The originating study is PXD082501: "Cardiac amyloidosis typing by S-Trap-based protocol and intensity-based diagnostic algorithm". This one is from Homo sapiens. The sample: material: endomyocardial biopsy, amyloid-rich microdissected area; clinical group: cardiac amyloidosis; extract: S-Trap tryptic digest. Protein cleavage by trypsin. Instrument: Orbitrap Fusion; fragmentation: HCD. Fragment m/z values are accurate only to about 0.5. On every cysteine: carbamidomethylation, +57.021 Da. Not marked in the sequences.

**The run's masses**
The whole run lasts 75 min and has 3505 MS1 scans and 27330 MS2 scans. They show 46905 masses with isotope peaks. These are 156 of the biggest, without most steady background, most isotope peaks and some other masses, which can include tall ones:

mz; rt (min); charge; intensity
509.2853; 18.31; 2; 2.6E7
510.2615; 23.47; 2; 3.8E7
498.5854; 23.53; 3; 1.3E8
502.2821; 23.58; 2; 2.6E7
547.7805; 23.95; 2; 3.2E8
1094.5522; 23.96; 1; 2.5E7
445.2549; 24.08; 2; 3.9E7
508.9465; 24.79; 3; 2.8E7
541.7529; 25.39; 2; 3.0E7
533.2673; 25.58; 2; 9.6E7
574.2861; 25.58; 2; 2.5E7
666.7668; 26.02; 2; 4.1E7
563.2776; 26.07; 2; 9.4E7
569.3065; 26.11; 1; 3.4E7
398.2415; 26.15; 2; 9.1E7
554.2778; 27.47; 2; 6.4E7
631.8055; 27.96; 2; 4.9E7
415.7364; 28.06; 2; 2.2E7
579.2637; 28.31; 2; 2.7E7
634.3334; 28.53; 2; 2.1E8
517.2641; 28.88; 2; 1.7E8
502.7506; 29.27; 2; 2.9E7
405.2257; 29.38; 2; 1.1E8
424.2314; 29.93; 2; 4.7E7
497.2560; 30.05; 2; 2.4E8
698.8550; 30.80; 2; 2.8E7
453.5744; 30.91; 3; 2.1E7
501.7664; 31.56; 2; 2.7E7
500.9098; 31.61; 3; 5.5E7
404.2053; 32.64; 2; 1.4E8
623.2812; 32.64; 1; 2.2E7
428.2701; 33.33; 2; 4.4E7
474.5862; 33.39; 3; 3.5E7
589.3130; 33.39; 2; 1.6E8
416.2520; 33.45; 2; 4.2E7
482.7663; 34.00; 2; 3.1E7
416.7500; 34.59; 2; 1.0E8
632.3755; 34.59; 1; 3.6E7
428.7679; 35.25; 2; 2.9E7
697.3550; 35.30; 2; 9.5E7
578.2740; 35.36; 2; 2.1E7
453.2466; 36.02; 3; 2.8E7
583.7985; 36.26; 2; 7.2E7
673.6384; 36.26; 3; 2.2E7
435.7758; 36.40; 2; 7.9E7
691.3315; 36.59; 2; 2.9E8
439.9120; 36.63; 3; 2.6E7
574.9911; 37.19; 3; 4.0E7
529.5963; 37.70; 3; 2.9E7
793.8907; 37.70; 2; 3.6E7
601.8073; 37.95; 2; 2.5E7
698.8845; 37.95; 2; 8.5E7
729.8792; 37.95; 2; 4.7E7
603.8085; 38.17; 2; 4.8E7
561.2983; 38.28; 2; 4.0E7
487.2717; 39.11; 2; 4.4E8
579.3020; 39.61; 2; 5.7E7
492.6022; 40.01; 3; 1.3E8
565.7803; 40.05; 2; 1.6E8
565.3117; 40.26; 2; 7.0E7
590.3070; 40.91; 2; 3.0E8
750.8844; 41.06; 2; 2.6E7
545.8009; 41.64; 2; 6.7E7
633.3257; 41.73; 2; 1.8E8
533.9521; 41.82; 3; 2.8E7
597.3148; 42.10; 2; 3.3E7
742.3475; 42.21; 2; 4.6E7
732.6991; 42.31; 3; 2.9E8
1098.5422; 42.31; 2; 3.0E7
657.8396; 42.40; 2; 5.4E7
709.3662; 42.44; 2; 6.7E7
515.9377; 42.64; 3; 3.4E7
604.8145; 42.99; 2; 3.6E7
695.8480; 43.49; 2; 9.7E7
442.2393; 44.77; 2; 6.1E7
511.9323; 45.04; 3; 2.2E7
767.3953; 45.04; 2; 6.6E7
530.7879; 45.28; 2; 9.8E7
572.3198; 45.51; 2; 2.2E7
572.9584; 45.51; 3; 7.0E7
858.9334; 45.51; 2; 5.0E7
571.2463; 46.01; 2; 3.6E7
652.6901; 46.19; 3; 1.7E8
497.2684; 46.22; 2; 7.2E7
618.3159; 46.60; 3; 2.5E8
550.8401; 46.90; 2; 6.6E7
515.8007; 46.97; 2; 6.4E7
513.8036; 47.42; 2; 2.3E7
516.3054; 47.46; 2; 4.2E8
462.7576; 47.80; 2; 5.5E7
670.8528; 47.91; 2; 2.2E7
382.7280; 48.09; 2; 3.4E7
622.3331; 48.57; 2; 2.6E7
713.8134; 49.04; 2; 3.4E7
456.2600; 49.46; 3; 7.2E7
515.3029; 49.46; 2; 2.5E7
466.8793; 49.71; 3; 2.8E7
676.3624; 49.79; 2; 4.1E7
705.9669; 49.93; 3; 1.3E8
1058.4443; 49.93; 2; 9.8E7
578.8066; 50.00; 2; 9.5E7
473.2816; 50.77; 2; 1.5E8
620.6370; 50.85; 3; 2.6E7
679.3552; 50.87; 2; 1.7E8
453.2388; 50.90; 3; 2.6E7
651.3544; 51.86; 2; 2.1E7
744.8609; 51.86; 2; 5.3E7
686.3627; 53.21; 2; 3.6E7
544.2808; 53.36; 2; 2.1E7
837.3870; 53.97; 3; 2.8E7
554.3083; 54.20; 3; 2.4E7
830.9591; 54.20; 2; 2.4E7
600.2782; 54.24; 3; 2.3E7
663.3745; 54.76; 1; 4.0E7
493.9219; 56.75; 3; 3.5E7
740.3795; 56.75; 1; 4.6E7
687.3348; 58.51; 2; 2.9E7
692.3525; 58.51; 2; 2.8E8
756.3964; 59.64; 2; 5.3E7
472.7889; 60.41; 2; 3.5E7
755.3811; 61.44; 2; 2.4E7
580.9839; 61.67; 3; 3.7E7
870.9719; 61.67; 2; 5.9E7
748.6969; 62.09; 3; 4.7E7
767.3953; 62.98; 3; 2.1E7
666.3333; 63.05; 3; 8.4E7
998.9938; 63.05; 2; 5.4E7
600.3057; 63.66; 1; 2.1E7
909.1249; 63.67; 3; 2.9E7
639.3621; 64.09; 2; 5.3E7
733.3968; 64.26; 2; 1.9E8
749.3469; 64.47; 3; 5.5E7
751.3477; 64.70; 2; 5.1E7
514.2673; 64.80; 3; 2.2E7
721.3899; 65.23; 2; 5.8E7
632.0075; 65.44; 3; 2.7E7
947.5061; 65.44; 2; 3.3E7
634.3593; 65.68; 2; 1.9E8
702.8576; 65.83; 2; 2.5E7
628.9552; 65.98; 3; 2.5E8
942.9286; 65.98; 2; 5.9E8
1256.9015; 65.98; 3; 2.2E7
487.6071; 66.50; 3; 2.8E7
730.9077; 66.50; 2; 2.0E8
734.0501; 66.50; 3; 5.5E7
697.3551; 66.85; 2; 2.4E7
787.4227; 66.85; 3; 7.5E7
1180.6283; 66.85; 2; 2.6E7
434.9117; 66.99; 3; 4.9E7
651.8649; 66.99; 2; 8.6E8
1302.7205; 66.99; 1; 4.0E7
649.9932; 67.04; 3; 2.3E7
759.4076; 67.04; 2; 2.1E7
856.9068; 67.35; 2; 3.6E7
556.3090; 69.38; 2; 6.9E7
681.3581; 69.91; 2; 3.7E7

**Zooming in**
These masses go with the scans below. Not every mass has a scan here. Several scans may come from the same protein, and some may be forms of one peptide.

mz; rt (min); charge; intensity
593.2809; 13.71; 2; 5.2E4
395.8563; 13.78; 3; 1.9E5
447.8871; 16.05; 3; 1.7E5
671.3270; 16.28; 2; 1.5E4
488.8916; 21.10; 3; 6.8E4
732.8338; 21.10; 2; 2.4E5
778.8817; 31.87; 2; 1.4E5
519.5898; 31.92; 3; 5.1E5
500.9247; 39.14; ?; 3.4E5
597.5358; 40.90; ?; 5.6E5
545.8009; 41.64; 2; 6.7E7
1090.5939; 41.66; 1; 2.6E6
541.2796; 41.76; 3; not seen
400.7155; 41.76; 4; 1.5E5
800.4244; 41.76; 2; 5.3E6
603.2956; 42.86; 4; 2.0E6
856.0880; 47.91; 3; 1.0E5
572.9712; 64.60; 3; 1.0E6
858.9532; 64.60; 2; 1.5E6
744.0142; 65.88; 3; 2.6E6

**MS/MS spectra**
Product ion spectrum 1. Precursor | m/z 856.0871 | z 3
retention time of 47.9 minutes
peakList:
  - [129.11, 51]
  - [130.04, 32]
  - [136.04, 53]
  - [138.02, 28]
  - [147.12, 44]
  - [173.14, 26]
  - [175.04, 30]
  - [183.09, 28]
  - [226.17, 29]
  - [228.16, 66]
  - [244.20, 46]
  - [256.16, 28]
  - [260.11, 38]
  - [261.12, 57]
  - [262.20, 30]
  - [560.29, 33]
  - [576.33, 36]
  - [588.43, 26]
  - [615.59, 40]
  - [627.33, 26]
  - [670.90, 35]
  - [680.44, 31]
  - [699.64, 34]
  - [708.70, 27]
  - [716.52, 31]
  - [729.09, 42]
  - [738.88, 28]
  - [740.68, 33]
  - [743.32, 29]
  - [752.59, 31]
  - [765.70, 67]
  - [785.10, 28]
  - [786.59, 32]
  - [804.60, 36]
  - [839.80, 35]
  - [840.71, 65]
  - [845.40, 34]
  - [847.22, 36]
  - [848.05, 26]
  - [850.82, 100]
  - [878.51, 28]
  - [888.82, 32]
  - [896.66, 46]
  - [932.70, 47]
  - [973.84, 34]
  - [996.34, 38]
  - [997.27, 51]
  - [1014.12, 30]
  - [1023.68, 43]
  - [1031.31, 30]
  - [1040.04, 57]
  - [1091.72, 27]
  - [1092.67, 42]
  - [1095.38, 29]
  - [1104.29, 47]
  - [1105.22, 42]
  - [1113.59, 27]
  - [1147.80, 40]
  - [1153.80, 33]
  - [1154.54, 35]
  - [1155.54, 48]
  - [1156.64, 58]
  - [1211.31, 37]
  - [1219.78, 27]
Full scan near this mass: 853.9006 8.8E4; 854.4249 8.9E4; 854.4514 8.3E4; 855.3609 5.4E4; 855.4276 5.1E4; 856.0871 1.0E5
Sequence: K[Formyl]VQHELDEAEERADIAESQVNK (fairly high)
Source protein: Myosin-7 (MYH7, P12883) (or a close relative)
Labelled peaks:
| m/z | ion |
|---|---|
| 228.16 | a2 |
| 1040.04 | b18^2+ |
| 261.12 | y2 |
| 129.11 | a1 or y1-H2O |
| 1104.29 | b19^2+ |
| 896.66 | b15^2+ |
| 147.12 | y1 |
| 1023.68 | y18^2+ |
| 996.34 | b17^2+ |
| 839.80 | b14^2+ |
| 845.40 | y15^2+ |
| 1153.80 | b20^2+ |
| 680.44 | y12^2+ |
| 1095.38 | b19-H2O^2+ or b19-NH3^2+ |
| 878.51 | b7 |
| 256.16 | b2 |

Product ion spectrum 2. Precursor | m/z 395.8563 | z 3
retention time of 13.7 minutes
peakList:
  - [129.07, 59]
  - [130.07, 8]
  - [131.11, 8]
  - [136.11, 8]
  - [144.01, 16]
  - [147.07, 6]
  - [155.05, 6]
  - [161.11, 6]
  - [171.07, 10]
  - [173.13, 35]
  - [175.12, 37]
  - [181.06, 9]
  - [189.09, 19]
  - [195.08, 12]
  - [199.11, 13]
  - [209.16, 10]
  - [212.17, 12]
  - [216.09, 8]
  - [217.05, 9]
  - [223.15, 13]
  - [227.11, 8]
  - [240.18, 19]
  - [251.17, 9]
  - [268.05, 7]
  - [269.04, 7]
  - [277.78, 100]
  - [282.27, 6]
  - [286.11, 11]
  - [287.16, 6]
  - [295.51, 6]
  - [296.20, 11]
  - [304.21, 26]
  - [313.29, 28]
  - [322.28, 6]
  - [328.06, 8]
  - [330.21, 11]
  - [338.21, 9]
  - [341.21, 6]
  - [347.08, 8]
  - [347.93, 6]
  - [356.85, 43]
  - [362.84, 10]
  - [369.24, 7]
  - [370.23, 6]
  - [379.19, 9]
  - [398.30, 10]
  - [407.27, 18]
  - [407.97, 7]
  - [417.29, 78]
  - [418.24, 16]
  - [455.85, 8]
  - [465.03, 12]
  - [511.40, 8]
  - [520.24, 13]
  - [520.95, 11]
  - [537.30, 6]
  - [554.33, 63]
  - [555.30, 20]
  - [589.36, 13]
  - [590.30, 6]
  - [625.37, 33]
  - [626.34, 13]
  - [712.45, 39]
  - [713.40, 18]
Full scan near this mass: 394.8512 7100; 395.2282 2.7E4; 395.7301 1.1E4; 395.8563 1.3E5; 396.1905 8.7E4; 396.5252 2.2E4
Sequence: EQDTSAHLER (high)
Source protein: Myosin-7 (MYH7, P12883) (or a close relative)
Labelled peaks:
| m/z | ion |
|---|---|
| 277.78 | y4^2+ |
| 417.29 | y3 |
| 554.33 | y4 |
| 356.85 | y6^2+ |
| 712.45 | y6 |
| 175.12 | y1 |
| 625.37 | y5 |
| 313.29 | y5^2+ |
| 304.21 | y2 |
| 555.30 | y4 M+1 |
| 240.18 | b2-H2O |
| 407.27 | y7^2+ |
| 713.40 | y6 M+1 |
| 418.24 | y3 M+1 |
| 626.34 | y5 M+1 |
| 465.03 | y8^2+ |
| 209.16 | y3^2+ or y5^3+ |
| 537.30 | y4-NH3 |

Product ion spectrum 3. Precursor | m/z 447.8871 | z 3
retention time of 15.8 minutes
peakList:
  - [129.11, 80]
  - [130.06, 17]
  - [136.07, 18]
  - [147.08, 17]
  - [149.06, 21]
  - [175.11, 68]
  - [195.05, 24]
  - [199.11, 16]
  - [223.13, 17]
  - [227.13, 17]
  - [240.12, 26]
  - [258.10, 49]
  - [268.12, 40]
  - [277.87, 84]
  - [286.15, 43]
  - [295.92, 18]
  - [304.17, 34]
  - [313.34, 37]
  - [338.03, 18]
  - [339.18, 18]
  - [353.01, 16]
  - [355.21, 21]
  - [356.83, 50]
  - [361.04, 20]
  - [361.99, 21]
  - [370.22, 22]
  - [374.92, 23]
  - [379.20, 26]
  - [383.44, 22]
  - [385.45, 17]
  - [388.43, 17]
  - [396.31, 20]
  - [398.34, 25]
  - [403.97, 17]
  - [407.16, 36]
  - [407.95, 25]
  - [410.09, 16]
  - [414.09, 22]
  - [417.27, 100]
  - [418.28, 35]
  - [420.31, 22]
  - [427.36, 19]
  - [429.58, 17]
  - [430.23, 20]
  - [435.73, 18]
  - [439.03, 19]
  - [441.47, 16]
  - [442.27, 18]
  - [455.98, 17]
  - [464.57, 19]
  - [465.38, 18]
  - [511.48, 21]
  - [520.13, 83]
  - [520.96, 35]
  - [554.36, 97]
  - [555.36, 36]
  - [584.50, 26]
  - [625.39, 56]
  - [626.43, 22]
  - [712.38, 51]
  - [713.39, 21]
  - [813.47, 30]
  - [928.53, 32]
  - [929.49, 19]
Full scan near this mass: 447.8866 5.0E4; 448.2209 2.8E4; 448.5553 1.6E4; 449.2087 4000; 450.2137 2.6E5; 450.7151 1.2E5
Sequence: [Formyl]-KEQDTSAHLER (low); K[Formyl]EQDTSAHLER (very low)
Source protein: Myosin-7 (MYH7, P12883) (or a close relative), if the peptide is right
Labelled peaks (top candidate):
| m/z | ion |
|---|---|
| 417.27 | y3 |
| 554.36 | y4 |
| 277.87 | y4^2+ |
| 520.13 | b9^2+ |
| 129.11 | a1 |
| 175.11 | y1 |
| 625.39 | y5 |
| 712.38 | y6 |
| 356.83 | y6^2+ |
| 258.10 | a2 |
| 286.15 | b2 |
| 268.12 | b2-H2O |
| 313.34 | y5^2+ |
| 407.16 | y7^2+ |
| 555.36 | y4 M+1 |
| 418.28 | y3 M+1 |
| 304.17 | y2 |
| 928.53 | y8 |
| 813.47 | y7 |
| 584.50 | b10^2+ or y10-H2O^2+ |
| 626.43 | y5 M+1 |
| 713.39 | y6 M+1 |
| 929.49 | y8 M+1 |

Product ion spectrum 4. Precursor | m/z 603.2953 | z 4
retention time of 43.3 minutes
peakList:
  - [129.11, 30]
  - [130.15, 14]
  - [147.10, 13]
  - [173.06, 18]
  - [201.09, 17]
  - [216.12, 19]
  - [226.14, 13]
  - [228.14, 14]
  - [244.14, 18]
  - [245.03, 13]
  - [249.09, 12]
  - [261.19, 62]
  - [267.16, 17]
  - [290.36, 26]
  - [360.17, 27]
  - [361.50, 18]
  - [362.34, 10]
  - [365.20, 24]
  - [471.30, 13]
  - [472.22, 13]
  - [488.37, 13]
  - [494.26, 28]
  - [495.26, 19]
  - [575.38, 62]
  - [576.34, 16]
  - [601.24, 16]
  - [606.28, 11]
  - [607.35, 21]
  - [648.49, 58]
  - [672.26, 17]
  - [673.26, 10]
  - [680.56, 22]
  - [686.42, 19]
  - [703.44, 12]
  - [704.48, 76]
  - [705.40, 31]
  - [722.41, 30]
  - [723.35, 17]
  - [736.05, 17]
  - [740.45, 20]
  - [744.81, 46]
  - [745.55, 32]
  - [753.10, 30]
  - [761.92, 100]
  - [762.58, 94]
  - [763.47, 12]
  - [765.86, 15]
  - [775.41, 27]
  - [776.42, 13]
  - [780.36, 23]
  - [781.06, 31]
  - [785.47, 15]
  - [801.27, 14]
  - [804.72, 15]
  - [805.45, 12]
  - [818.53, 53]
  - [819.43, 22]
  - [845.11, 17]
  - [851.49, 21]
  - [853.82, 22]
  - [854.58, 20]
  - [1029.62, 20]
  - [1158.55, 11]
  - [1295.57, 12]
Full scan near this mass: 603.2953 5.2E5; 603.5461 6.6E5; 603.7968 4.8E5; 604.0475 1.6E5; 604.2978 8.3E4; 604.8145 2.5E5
Compared with scan 1, the neutral mass is about 156.09 Da lighter. Shared peaks include scan 1's y1, y2 and y12^2+. Shifted by that mass, divided by the ion's charge: scan 1's b7 to 722.41 (b6 here), b14^2+ to 761.92 (b13^2+ here), b15^2+ to 818.53 (b14^2+ here).
Sequence: VQHELDEAEERADIAESQVNK (high)
Source protein: Myosin-7 (MYH7, P12883) (or a close relative)
Labelled peaks:
| m/z | ion |
|---|---|
| 761.92 | b13^2+ |
| 704.48 | y6 or b12^2+ |
| 261.19 | y2 |
| 575.38 | y5 |
| 818.53 | b14^2+ |
| 744.81 | y13^2+ |
| 722.41 | b6 |
| 753.10 | b13-H2O^2+ |
| 129.11 | y1-H2O |
| 494.26 | b4 |
| 360.17 | y3 |
| 775.41 | y7 |
| 365.20 | b3 |
| 780.36 | y14^2+ |
| 680.56 | y12^2+ |
| 853.82 | b15^2+ |
| 607.35 | b5 |
| 851.49 | b7 |
| 686.42 | y6-H2O |
| 244.14 | y2-NH3 |
| 845.11 | y15^2+ or b15-H2O^2+ |
| 736.05 | y13-H2O^2+ |
| 723.35 | b6 M+1 |
| 576.34 | y5 M+1 |
| 228.14 | b2 |
| 147.10 | y1 |
| 471.30 | y4-NH3 |
| 488.37 | y4 |
| 776.42 | y7 M+1 |

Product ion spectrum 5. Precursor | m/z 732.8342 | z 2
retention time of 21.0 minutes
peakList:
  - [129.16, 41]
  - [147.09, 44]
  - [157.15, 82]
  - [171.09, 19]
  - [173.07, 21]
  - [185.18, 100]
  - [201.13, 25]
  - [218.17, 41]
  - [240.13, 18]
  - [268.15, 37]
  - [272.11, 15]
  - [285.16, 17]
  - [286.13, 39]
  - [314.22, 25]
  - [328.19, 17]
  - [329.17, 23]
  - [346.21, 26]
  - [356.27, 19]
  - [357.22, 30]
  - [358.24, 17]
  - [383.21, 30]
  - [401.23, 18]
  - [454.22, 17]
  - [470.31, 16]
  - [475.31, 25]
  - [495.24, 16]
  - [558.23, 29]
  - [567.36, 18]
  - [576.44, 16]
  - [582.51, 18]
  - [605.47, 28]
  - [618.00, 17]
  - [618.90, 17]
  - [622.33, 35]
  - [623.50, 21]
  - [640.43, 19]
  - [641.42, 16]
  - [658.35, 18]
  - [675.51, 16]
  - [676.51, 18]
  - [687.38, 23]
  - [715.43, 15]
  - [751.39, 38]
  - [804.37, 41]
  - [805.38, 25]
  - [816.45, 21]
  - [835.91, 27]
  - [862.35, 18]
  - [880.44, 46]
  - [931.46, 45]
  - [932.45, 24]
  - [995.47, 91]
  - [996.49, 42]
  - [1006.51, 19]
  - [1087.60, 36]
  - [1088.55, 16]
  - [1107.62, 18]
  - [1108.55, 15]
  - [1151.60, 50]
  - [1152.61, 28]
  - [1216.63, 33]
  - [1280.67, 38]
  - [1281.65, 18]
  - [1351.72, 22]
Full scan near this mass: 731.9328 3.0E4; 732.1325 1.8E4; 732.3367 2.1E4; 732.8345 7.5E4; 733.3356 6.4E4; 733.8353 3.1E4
Sequence: LAEK[Formyl]DEEM[Oxidation]EQAK (fairly high)
Source protein: Myosin-7 (MYH7, P12883) (or a close relative)
Labelled peaks:
| m/z | ion |
|---|---|
| 185.18 | b2 |
| 995.47 | y8 |
| 157.15 | a2 |
| 1151.60 | y9 |
| 880.44 | y7 |
| 147.09 | y1 |
| 996.49 | y8 M+1 |
| 129.16 | y1-H2O |
| 218.17 | y2 |
| 286.13 | a3 |
| 1280.67 | y10 |
| 751.39 | y6 |
| 622.33 | y5 |
| 1152.61 | y9 M+1 |
| 346.21 | y3 |
| 475.31 | y4 |
| 201.13 | y2-NH3 |
| 314.22 | b3 |
| 329.17 | y3-NH3 |
| 1351.72 | y11 |
| 676.51 | y11^2+ |
| 567.36 | b5-H2O |
| 1281.65 | y10 M+1 |
| 328.19 | y3-H2O |
| 576.44 | y9^2+ |
| 470.31 | b4 |

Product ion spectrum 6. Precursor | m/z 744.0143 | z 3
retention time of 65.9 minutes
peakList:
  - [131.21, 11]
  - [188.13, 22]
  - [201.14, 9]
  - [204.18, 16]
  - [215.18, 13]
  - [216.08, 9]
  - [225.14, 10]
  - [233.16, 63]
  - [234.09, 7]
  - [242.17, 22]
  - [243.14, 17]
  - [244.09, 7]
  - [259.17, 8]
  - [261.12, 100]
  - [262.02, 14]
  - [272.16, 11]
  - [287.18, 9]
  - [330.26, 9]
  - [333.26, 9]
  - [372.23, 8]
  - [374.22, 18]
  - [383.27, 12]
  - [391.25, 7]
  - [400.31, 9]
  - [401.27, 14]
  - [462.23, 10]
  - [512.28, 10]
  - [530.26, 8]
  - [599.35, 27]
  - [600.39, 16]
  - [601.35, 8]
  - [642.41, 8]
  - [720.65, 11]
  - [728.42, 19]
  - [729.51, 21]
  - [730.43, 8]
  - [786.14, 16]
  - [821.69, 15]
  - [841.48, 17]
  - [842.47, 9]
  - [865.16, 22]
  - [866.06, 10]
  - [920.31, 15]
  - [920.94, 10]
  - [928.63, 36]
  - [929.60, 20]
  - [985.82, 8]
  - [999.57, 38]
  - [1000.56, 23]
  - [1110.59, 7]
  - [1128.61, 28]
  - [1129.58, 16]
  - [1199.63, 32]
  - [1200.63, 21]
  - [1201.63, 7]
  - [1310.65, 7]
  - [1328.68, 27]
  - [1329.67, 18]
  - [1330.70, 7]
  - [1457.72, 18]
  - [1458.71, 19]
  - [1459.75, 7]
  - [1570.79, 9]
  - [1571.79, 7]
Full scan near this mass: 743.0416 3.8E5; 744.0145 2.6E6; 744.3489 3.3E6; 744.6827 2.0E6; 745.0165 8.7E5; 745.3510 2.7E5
Sequence: MELQSALEEAEASLEHEEGK (high)
Source protein: Myosin-7 (MYH7, P12883)
Labelled peaks:
| m/z | ion |
|---|---|
| 261.12 | b2 |
| 233.16 | a2 |
| 999.57 | y9 |
| 928.63 | y8 |
| 1199.63 | y11 |
| 1128.61 | y10 |
| 599.35 | y5 |
| 1328.68 | y12 |
| 1000.56 | y9 M+1 |
| 865.16 | y16^2+ |
| 729.51 | y13^2+ |
| 1200.63 | y11 M+1 |
| 929.60 | y8 M+1 |
| 728.42 | y6 |
| 1458.71 | y13 M+1 |
| 374.22 | b3 |
| 1457.72 | y13 |
| 1329.67 | y12 M+1 |
| 841.48 | y7 |
| 786.14 | y14^2+ |
| 1129.58 | y10 M+1 |
| 204.18 | y2 |
| 821.69 | y15^2+ |
| 131.21 | b2^2+ |
| 462.23 | y4 |
| 333.26 | y3 |
| 1570.79 | y14 |
| 842.47 | y7 M+1 |
| 985.82 | y18^2+ |
| 642.41 | b6-H2O |
| 1571.79 | y14 M+1 |
| 1110.59 | y10-H2O |
| 1310.65 | y12-H2O |

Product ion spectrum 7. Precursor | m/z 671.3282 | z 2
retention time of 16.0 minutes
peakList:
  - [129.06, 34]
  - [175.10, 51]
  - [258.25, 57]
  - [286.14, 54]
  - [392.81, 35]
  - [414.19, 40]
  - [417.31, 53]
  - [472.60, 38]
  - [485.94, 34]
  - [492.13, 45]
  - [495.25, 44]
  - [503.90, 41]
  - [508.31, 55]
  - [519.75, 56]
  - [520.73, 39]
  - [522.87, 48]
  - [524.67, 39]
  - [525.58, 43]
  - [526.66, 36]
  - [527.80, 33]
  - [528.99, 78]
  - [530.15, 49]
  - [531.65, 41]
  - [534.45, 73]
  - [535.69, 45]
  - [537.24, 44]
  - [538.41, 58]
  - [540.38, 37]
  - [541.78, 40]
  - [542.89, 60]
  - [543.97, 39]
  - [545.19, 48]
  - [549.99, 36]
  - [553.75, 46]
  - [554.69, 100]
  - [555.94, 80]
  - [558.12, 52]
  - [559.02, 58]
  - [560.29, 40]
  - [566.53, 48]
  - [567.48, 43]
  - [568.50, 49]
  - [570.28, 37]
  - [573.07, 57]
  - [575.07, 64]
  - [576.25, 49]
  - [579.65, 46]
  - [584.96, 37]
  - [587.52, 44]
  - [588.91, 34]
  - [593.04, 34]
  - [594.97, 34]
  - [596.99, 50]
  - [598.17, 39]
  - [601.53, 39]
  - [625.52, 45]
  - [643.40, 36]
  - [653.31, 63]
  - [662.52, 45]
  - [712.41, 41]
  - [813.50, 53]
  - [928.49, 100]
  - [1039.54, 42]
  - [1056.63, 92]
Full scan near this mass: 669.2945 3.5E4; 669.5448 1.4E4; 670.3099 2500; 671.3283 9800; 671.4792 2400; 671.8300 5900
Relative to scan 2, this peptide measures about 156.09 Da heavier. Recurring here: scan 2's y1, y3, y5 and y6.
Sequence: K[Formyl]EQDTSAHLER (fairly high)
Source protein: Myosin-7 (MYH7, P12883) (or a close relative)
Labelled peaks:
| m/z | ion |
|---|---|
| 928.49 | y8 |
| 1056.63 | y9 |
| 258.25 | a2 |
| 286.14 | b2 |
| 813.50 | y7 |
| 417.31 | y3 |
| 175.10 | y1 |
| 625.52 | y5 |
| 662.52 | precursor-H2O^2+ |
| 712.41 | y6 |
| 414.19 | b3 |
| 129.06 | a1 |

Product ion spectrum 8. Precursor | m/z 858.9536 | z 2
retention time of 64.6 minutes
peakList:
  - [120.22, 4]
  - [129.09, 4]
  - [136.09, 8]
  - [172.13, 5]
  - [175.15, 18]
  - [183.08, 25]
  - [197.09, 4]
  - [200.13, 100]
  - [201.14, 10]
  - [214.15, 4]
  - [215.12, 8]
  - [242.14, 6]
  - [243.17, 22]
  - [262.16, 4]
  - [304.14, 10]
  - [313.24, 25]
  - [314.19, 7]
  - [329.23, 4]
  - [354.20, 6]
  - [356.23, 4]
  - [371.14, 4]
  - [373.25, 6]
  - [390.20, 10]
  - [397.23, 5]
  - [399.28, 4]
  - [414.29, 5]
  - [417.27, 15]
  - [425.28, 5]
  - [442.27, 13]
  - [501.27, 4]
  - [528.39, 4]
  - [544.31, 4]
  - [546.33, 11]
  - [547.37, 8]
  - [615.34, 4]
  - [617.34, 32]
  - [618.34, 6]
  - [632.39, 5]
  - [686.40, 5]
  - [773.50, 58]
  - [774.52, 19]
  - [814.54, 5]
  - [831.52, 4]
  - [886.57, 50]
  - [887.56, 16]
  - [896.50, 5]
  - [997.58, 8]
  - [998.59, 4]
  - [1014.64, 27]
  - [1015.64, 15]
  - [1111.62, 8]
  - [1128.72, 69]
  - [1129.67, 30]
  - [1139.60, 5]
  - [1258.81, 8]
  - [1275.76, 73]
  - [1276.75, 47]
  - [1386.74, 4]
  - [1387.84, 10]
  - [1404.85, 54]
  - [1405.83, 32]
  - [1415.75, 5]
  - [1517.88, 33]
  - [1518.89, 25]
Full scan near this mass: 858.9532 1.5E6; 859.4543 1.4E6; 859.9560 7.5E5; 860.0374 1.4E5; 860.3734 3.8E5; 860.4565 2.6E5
Sequence: AQLEFNQIK[Formyl]AEIER (fairly high)
Source protein: Myosin-7 (MYH7, P12883) (or a close relative)
Labelled peaks:
| m/z | ion |
|---|---|
| 200.13 | b2 |
| 1275.76 | y10 |
| 1128.72 | y9 |
| 773.50 | y6 |
| 1404.85 | y11 |
| 886.57 | y7 |
| 1276.75 | y10 M+1 |
| 1517.88 | y12 |
| 617.34 | y5 |
| 1405.83 | y11 M+1 |
| 1129.67 | y9 M+1 |
| 1014.64 | y8 |
| 1518.89 | y12 M+1 |
| 313.24 | b3 |
| 183.08 | b2-NH3 |
| 774.52 | y6 M+1 |
| 175.15 | y1 |
| 887.56 | y7 M+1 |
| 417.27 | y3 |
| 1015.64 | y8 M+1 |
| 442.27 | b4 |
| 546.33 | y4 |
| 304.14 | y2 |
| 1111.62 | y9-NH3 |
| 997.58 | y8-NH3 |
| 1258.81 | y10-NH3 |
| 618.34 | y5 M+1 |
| 425.28 | b4-NH3 |
| 414.29 | a4 |
| 686.40 | b6-NH3 |
| 172.13 | a2 |
| 399.28 | y3-H2O |
| 831.52 | b7 |
| 998.59 | y8-NH3 M+1 |
| 528.39 | y4-H2O |
| 120.22 | imm F |
| 1386.74 | y11-H2O |

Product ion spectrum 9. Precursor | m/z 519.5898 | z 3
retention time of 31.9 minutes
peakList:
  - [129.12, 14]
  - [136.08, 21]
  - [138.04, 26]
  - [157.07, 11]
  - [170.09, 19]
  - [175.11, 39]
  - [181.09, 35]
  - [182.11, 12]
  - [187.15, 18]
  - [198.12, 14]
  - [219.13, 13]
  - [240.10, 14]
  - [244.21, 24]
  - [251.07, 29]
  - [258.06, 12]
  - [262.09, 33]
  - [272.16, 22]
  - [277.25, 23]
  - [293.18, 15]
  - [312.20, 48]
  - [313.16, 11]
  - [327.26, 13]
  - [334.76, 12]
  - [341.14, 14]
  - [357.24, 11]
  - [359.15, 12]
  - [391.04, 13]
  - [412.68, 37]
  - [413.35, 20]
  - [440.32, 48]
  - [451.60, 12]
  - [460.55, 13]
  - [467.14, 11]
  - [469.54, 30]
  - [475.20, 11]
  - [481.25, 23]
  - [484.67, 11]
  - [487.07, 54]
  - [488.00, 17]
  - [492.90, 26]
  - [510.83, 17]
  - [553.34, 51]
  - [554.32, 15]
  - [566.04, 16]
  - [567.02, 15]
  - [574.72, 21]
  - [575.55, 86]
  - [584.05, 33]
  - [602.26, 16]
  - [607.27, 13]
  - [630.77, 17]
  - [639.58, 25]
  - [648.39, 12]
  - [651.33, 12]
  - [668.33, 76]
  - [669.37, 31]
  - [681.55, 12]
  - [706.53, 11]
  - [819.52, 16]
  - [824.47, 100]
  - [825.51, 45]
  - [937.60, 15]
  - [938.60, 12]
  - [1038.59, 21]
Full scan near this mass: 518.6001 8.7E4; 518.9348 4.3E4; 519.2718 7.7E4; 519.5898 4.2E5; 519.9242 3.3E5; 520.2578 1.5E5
Sequence: NM[Oxidation]EQTIK[Formyl]DLQHR (fairly high)
Source protein: Myosin-7 (MYH7, P12883) (or a close relative)
Labelled peaks:
| m/z | ion |
|---|---|
| 824.47 | y6 |
| 668.33 | y5 |
| 553.34 | y4 |
| 312.20 | y2 |
| 440.32 | y3 |
| 825.51 | y6 M+1 |
| 175.11 | y1 |
| 412.68 | y6^2+ |
| 262.09 | b2 |
| 584.05 | y9^2+ |
| 669.37 | y5 M+1 |
| 469.54 | y7^2+ |
| 277.25 | y4^2+ |
| 1038.59 | y8 |
| 602.26 | b5-H2O |
| 554.32 | y4 M+1 |
| 937.60 | y7 |
| 651.33 | y5-NH3 |
| 334.76 | y5^2+ |
| 648.39 | y10^2+ |

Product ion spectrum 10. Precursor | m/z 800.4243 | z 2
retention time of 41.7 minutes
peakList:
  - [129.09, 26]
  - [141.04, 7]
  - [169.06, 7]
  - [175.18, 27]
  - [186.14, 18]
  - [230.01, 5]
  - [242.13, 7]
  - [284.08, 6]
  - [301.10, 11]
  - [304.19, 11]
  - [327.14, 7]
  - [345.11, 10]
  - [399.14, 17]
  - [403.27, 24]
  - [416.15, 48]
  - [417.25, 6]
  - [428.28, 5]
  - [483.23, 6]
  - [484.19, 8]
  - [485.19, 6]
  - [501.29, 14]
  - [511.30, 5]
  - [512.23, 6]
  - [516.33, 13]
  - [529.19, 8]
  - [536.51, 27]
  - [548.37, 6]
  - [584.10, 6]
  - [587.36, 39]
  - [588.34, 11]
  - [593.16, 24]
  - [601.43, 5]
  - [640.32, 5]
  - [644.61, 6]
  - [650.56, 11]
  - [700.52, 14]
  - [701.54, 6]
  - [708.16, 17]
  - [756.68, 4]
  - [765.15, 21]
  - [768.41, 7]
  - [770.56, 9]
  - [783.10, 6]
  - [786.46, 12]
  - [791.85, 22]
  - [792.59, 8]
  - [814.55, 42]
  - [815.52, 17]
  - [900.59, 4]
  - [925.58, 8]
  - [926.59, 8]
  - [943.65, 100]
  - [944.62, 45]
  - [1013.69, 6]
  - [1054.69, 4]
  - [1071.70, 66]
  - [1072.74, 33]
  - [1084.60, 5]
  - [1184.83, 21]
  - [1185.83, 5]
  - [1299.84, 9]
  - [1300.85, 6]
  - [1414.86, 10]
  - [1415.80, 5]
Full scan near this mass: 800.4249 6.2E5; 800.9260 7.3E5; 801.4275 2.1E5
Sequence: ANDDLKENIAIVER (high)
Source protein: Myosin-7 (MYH7, P12883) (or a close relative)
Labelled peaks:
| m/z | ion |
|---|---|
| 943.65 | y8 |
| 1071.70 | y9 |
| 416.15 | b4 |
| 944.62 | y8 M+1 |
| 814.55 | y7 |
| 587.36 | y5 |
| 1072.74 | y9 M+1 |
| 175.18 | y1 |
| 536.51 | y9^2+ |
| 593.16 | y10^2+ |
| 403.27 | y3 |
| 765.15 | y13^2+ |
| 1184.83 | y10 |
| 186.14 | b2 |
| 708.16 | y12^2+ |
| 815.52 | y7 M+1 |
| 399.14 | b4-NH3 |
| 700.52 | y6 |
| 501.29 | a5 |
| 516.33 | y4 |
| 786.46 | b7 |
| 304.19 | y2 |
| 650.56 | y11^2+ |
| 588.34 | y5 M+1 |
| 301.10 | b3 |
| 1414.86 | y12 |
| 1299.84 | y11 |
| 529.19 | b5 |
| 926.59 | y8-NH3 |
| 925.58 | y8-H2O |
| 169.06 | b2-NH3 |
| 768.41 | b7-H2O |
| 1013.69 | b9 |
| 512.23 | b5-NH3 |
| 1300.85 | y11 M+1 |
| 284.08 | b3-NH3 |
| 417.25 | b4 M+1 |
| 701.54 | y6 M+1 |
| 1415.80 | y12 M+1 |
| 511.30 | b5-H2O |
| 1185.83 | y10 M+1 |
| 1084.60 | b10 |
| 640.32 | b6-NH3 |
| 900.59 | b8 |
| 1054.69 | y9-NH3 |

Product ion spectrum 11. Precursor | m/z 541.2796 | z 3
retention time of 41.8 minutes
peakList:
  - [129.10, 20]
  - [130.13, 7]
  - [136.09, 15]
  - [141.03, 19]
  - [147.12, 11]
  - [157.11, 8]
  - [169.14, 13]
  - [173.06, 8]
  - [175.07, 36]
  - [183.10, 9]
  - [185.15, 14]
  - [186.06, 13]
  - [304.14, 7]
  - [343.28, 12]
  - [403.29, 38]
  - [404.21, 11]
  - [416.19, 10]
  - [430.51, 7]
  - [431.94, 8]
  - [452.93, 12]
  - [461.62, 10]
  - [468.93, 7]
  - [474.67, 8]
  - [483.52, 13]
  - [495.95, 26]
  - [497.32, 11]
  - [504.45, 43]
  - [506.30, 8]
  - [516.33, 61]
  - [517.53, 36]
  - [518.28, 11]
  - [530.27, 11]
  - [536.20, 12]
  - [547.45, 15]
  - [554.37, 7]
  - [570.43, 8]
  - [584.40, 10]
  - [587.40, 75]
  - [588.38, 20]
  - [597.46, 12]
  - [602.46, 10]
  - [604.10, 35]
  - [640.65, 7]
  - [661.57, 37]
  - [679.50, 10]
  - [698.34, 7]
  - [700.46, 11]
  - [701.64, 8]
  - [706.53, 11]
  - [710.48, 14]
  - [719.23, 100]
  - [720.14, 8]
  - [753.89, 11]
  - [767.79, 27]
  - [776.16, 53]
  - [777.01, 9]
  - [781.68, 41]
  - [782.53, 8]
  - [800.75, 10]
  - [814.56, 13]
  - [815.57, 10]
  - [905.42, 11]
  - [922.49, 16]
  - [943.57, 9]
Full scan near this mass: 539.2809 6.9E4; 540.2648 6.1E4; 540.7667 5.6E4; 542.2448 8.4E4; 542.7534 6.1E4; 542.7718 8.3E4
Against scan 10, this peptide measures about 21.98 Da heavier. Shared peaks include scan 10's b4, y1, y2, y3, y4, y5, y6 and y7. Shifted by that mass, divided by the ion's charge: that scan's b8 to 922.49, y9^2+ to 547.45, y10^2+ to 604.10, y11^2+ to 661.57, y12^2+ to 719.23.
Sequence: ANDDLKENIAIVER with a sodium ion in place of a proton (+21.982 Da) (unlocalised) (fairly high)
Source protein: Myosin-7 (MYH7, P12883) (or a close relative)
Labelled peaks:
| m/z | ion |
|---|---|
| 719.23 | y12^2+ |
| 587.40 | y5 |
| 516.33 | y4 |
| 776.16 | y13^2+ |
| 403.29 | y3 |
| 661.57 | y11^2+ |
| 175.07 | y1 |
| 604.10 | y10^2+ |
| 588.38 | y5 M+1 |
| 922.49 | b8 |
| 547.45 | y9^2+ |
| 169.14 | b2-NH3 |
| 814.56 | y7 |
| 483.52 | y8^2+ |
| 452.93 | b8-H2O^2+ |
| 518.28 | b9^2+ |
| 404.21 | y3 M+1 |
| 700.46 | y6 |
| 416.19 | b4 |
| 157.11 | y1-H2O |
| 570.43 | y5-NH3 |
| 304.14 | y2 |

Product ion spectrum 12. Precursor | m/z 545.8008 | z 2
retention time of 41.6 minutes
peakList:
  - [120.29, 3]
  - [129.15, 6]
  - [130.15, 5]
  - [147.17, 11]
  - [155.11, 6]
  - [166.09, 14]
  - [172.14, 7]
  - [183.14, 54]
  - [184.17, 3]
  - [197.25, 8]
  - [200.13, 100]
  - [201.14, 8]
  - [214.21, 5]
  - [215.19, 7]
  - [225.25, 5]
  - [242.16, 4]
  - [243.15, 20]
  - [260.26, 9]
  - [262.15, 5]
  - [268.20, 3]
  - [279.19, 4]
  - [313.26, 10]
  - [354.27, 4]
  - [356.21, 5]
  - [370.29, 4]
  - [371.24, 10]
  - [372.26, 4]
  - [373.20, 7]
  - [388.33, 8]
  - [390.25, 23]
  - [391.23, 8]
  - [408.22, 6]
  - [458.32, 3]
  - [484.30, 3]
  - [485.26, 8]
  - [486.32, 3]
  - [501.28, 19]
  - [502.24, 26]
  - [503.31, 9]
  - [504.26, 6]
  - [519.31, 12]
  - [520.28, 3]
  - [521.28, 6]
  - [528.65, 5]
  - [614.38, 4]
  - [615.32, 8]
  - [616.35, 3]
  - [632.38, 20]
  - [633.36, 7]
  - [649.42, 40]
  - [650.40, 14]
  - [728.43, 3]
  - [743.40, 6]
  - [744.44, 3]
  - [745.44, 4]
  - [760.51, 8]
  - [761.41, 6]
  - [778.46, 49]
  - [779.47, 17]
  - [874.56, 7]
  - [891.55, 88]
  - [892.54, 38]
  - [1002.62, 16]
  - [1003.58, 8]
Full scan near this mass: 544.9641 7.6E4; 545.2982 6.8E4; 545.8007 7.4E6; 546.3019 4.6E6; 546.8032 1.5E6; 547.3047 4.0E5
Compared with scan 8, this peptide measures about 626.31 Da lighter. The peaks in common include scan 8's b2 and b3. Shifted by that mass: scan 8's y6 to 147.17 (y1 here), y7 to 260.26 (y2 here), y8 to 388.33 (y3 here), y9 to 502.24 (y4 here), y10 to 649.42 (y5 here).
Sequence: AQLEFNQIK (high)
Source protein: Myosin-7 (MYH7, P12883) (or a close relative)
Labelled peaks:
| m/z | ion |
|---|---|
| 200.13 | b2 |
| 891.55 | y7 |
| 183.14 | b2-NH3 |
| 778.46 | y6 |
| 649.42 | y5 |
| 892.54 | y7 M+1 |
| 502.24 | y4 |
| 632.38 | y5-NH3 |
| 501.28 | y8-H2O^2+ |
| 779.47 | y6 M+1 |
| 1002.62 | y8-NH3 |
| 650.40 | y5 M+1 |
| 147.17 | y1 |
| 371.24 | y3-NH3 |
| 313.26 | b3 |
| 260.26 | y2 |
| 503.31 | y4 M+1 |
| 1003.58 | y8-NH3 M+1 |
| 760.51 | y6-H2O |
| 388.33 | y3 |
| 485.26 | y4-NH3 |
| 172.14 | a2 |
| 633.36 | y5-NH3 M+1 |
| 874.56 | y7-NH3 |
| 129.15 | y1-H2O |
| 242.16 | y2-H2O |
| 370.29 | y3-H2O |
| 484.30 | y4-H2O |

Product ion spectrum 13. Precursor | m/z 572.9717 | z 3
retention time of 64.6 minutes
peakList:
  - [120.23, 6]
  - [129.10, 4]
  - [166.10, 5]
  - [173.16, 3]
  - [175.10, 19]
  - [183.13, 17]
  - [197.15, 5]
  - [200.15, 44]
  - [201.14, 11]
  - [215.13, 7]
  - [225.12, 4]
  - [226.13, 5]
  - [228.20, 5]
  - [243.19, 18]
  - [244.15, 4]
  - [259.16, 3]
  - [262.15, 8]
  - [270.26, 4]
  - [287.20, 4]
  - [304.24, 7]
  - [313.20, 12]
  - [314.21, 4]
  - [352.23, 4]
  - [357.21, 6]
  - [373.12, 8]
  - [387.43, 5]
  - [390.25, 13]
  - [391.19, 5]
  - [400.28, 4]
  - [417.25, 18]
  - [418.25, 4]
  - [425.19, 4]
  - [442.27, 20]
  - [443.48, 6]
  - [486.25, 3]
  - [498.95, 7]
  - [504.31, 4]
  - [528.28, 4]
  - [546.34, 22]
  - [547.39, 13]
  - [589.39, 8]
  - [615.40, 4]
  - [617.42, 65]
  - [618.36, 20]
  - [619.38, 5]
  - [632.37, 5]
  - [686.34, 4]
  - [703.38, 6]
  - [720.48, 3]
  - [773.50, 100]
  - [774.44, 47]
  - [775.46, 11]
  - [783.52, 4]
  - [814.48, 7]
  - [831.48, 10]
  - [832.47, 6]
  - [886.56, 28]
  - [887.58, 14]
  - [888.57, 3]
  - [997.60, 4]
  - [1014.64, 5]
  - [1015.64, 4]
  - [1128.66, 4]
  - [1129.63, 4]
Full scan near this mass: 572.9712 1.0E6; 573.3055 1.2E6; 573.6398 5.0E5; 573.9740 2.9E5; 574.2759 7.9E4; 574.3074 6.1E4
Same neutral mass as scan 8, in a different charge state and at about the same time. Shared peaks include scan 8's y2, y3, y4, y5, y6, y7, y8 and y9.
Sequence: AQLEFNQIK[Formyl]AEIER (fairly high)
Source protein: Myosin-7 (MYH7, P12883) (or a close relative)
Labelled peaks:
| m/z | ion |
|---|---|
| 773.50 | y6 |
| 617.42 | y5 |
| 774.44 | y6 M+1 |
| 200.15 | b2 |
| 886.56 | y7 |
| 546.34 | y4 |
| 618.36 | y5 M+1 |
| 442.27 | b4 |
| 175.10 | y1 |
| 417.25 | y3 |
| 183.13 | b2-NH3 |
| 887.58 | y7 M+1 |
| 313.20 | b3 |
| 831.48 | b7 |
| 589.39 | b5 |
| 304.24 | y2 |
| 832.47 | b7 M+1 |
| 120.23 | imm F |
| 703.38 | b6 |
| 1014.64 | y8 |
| 686.34 | b6-NH3 |
| 418.25 | y3 M+1 |
| 997.60 | y8-NH3 |
| 1128.66 | y9 |
| 400.28 | y3-NH3 |
| 287.20 | y2-NH3 |

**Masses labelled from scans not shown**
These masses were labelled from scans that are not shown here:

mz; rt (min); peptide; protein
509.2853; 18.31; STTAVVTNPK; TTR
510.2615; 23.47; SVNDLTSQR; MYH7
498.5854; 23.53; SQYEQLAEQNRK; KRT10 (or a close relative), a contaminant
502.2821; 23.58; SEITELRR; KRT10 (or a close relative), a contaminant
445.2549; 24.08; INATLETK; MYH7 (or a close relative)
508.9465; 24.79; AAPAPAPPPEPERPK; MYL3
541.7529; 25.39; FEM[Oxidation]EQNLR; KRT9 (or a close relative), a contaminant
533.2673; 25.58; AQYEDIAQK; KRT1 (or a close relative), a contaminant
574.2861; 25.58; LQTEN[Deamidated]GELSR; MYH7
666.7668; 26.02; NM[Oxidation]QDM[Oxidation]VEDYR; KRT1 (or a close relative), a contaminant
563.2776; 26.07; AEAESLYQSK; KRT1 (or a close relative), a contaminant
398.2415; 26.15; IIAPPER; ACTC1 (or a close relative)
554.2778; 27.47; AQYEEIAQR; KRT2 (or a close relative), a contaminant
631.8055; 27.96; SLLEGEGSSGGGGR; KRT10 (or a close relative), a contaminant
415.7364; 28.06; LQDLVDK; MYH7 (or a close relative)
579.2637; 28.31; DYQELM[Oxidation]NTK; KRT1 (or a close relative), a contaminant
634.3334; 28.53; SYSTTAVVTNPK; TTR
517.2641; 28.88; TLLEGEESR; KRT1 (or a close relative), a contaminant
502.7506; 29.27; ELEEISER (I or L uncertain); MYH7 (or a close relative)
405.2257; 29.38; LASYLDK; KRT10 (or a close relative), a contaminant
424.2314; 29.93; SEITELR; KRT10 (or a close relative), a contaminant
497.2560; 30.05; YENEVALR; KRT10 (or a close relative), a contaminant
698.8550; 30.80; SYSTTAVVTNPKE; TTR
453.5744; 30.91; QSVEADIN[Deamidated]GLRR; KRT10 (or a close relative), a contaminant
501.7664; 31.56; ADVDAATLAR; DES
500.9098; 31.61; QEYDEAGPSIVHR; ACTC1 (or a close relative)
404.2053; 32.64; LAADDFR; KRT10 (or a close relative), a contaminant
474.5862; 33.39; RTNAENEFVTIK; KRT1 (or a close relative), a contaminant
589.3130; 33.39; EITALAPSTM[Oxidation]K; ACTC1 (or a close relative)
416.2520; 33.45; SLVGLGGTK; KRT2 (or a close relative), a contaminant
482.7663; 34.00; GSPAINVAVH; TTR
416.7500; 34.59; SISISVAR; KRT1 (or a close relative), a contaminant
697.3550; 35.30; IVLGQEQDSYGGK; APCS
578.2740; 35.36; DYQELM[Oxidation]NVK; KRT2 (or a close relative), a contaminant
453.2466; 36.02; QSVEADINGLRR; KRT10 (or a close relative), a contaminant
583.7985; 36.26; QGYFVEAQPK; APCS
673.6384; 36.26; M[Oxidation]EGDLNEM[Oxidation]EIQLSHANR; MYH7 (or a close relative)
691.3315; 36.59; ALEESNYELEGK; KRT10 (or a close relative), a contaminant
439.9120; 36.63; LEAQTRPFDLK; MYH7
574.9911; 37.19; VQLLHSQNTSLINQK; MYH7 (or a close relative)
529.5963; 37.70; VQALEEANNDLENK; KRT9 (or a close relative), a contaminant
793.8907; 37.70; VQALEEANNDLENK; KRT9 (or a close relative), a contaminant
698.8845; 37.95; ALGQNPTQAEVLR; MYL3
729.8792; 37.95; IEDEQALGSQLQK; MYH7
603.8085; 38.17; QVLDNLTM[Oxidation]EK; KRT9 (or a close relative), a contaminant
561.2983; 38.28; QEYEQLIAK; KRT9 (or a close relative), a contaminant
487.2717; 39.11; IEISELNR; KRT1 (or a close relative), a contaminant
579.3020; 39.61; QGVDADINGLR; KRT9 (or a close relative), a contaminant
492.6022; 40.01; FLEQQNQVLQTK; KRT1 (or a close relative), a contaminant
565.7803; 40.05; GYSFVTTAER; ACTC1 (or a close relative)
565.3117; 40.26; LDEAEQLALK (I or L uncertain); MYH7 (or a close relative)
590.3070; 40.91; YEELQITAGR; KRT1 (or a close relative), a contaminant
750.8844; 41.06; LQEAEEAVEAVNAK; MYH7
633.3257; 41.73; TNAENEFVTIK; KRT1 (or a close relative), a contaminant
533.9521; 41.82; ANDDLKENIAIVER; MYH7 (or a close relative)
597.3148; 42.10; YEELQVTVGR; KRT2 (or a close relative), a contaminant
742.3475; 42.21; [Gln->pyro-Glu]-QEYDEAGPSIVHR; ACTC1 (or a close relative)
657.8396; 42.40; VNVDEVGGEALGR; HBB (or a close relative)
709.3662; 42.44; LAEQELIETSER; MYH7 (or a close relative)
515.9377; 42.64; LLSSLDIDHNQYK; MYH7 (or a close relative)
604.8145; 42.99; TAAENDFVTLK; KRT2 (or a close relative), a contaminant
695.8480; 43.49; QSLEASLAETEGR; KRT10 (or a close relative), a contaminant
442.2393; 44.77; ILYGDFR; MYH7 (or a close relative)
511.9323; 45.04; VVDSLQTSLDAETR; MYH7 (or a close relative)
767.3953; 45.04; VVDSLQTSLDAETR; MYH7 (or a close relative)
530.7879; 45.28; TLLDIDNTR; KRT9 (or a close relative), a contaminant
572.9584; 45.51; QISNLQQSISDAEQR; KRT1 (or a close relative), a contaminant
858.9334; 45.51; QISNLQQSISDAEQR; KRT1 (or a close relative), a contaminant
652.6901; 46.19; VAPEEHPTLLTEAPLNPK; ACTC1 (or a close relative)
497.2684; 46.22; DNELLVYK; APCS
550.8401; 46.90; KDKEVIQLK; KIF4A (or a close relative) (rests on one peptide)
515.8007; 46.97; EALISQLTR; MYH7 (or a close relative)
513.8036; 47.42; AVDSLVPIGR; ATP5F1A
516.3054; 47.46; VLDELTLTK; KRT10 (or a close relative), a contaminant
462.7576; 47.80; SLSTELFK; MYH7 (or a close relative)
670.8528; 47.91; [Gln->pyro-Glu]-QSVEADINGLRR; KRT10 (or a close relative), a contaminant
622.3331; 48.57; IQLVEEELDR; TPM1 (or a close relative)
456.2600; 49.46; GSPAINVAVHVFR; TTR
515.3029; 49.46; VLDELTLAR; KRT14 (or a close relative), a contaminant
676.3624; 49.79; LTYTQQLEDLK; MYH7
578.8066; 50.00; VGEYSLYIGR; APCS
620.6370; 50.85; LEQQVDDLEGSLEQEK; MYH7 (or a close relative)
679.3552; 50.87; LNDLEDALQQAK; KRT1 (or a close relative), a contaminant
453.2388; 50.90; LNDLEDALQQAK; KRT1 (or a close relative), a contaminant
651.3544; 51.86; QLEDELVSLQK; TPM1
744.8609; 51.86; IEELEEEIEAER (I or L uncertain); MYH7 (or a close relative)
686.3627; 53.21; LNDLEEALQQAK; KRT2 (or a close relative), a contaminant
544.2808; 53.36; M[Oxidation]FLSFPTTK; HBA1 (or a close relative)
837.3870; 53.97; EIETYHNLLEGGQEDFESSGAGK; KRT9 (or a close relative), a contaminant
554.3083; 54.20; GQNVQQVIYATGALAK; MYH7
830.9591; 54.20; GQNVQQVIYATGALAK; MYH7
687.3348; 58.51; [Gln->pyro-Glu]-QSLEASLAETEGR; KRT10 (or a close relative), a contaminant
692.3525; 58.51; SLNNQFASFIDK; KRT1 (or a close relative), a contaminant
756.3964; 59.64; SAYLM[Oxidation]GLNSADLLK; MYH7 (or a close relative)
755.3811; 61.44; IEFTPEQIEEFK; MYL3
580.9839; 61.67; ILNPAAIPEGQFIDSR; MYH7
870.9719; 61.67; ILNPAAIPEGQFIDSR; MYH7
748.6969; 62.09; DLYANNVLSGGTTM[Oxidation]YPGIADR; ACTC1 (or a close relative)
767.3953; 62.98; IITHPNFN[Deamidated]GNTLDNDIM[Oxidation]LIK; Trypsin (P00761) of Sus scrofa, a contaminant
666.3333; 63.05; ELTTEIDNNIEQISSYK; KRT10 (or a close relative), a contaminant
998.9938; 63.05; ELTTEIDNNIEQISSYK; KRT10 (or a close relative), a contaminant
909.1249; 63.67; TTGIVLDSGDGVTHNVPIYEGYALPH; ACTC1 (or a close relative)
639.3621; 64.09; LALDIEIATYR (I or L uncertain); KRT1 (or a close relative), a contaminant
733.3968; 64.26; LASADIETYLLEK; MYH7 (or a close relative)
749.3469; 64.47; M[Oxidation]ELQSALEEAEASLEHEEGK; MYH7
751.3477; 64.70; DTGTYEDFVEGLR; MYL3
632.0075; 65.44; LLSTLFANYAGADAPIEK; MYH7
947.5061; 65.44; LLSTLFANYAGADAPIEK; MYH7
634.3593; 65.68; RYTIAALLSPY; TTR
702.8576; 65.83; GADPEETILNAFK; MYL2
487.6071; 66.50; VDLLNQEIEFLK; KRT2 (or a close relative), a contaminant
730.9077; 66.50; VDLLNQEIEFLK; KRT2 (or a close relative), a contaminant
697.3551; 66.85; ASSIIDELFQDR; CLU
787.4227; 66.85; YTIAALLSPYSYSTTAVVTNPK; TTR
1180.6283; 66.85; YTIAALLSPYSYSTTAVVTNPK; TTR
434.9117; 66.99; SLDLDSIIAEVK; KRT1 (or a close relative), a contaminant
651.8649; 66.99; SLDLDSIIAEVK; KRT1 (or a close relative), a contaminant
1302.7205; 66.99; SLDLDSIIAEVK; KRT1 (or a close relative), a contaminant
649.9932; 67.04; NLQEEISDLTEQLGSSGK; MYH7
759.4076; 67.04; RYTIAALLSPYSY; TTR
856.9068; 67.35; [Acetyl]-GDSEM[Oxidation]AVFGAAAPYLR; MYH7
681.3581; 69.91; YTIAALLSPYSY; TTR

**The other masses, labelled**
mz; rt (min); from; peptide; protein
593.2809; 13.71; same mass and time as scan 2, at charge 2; EQDTSAHLER; MYH7 (or a close relative)
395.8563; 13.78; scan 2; EQDTSAHLER; MYH7 (or a close relative)
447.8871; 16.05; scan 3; [Formyl]-KEQDTSAHLER (only a guess); MYH7 (or a close relative), if the peptide is right
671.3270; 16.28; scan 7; K[Formyl]EQDTSAHLER; MYH7 (or a close relative)
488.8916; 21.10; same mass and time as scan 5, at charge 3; LAEK[Formyl]DEEM[Oxidation]EQAK; MYH7 (or a close relative)
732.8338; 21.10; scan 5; LAEK[Formyl]DEEM[Oxidation]EQAK; MYH7 (or a close relative)
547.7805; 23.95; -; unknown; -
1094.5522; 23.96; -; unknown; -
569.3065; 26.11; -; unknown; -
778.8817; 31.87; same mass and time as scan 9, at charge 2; NM[Oxidation]EQTIK[Formyl]DLQHR; MYH7 (or a close relative)
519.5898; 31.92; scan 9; NM[Oxidation]EQTIK[Formyl]DLQHR; MYH7 (or a close relative)
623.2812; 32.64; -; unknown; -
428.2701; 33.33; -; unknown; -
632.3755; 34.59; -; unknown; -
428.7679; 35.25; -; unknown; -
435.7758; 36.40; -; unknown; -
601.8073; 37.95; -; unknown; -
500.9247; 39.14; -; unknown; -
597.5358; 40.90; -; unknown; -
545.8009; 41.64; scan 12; AQLEFNQIK; MYH7 (or a close relative)
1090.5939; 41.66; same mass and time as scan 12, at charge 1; AQLEFNQIK; MYH7 (or a close relative)
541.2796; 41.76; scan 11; ANDDLKENIAIVER with a sodium ion in place of a proton (+21.982 Da) (unlocalised); MYH7 (or a close relative)
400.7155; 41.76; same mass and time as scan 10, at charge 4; ANDDLKENIAIVER; MYH7 (or a close relative)
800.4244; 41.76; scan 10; ANDDLKENIAIVER; MYH7 (or a close relative)
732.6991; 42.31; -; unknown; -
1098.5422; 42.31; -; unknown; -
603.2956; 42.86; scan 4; VQHELDEAEERADIAESQVNK; MYH7 (or a close relative)
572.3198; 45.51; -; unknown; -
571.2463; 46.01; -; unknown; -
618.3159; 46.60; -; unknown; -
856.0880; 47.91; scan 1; K[Formyl]VQHELDEAEERADIAESQVNK; MYH7 (or a close relative)
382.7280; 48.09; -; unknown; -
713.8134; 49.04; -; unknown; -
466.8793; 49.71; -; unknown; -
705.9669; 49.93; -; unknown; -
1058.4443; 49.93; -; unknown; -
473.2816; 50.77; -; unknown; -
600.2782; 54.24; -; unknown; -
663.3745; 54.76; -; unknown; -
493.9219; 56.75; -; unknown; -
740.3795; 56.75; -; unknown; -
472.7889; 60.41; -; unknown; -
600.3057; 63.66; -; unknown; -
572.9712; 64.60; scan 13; AQLEFNQIK[Formyl]AEIER; MYH7 (or a close relative)
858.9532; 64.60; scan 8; AQLEFNQIK[Formyl]AEIER; MYH7 (or a close relative)
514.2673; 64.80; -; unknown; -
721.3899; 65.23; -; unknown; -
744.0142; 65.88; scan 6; MELQSALEEAEASLEHEEGK; MYH7
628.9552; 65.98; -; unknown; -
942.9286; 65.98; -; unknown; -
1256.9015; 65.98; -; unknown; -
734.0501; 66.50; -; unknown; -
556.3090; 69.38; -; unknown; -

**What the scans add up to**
- Scans 1, 2, 4, 5, 6, 7, 8, 9, 10, 11, 12 and 13: 10 peptides of Myosin-7 (MYH7, P12883). These scans cover residues 1538-1557, 1561-1574, 1576-1587, 1663-1676, 1771-1781, 1785-1796 and 1898-1919 of its 1935 residues. 9 of the peptides could also come from a close relative. Scan 3 may belong here too.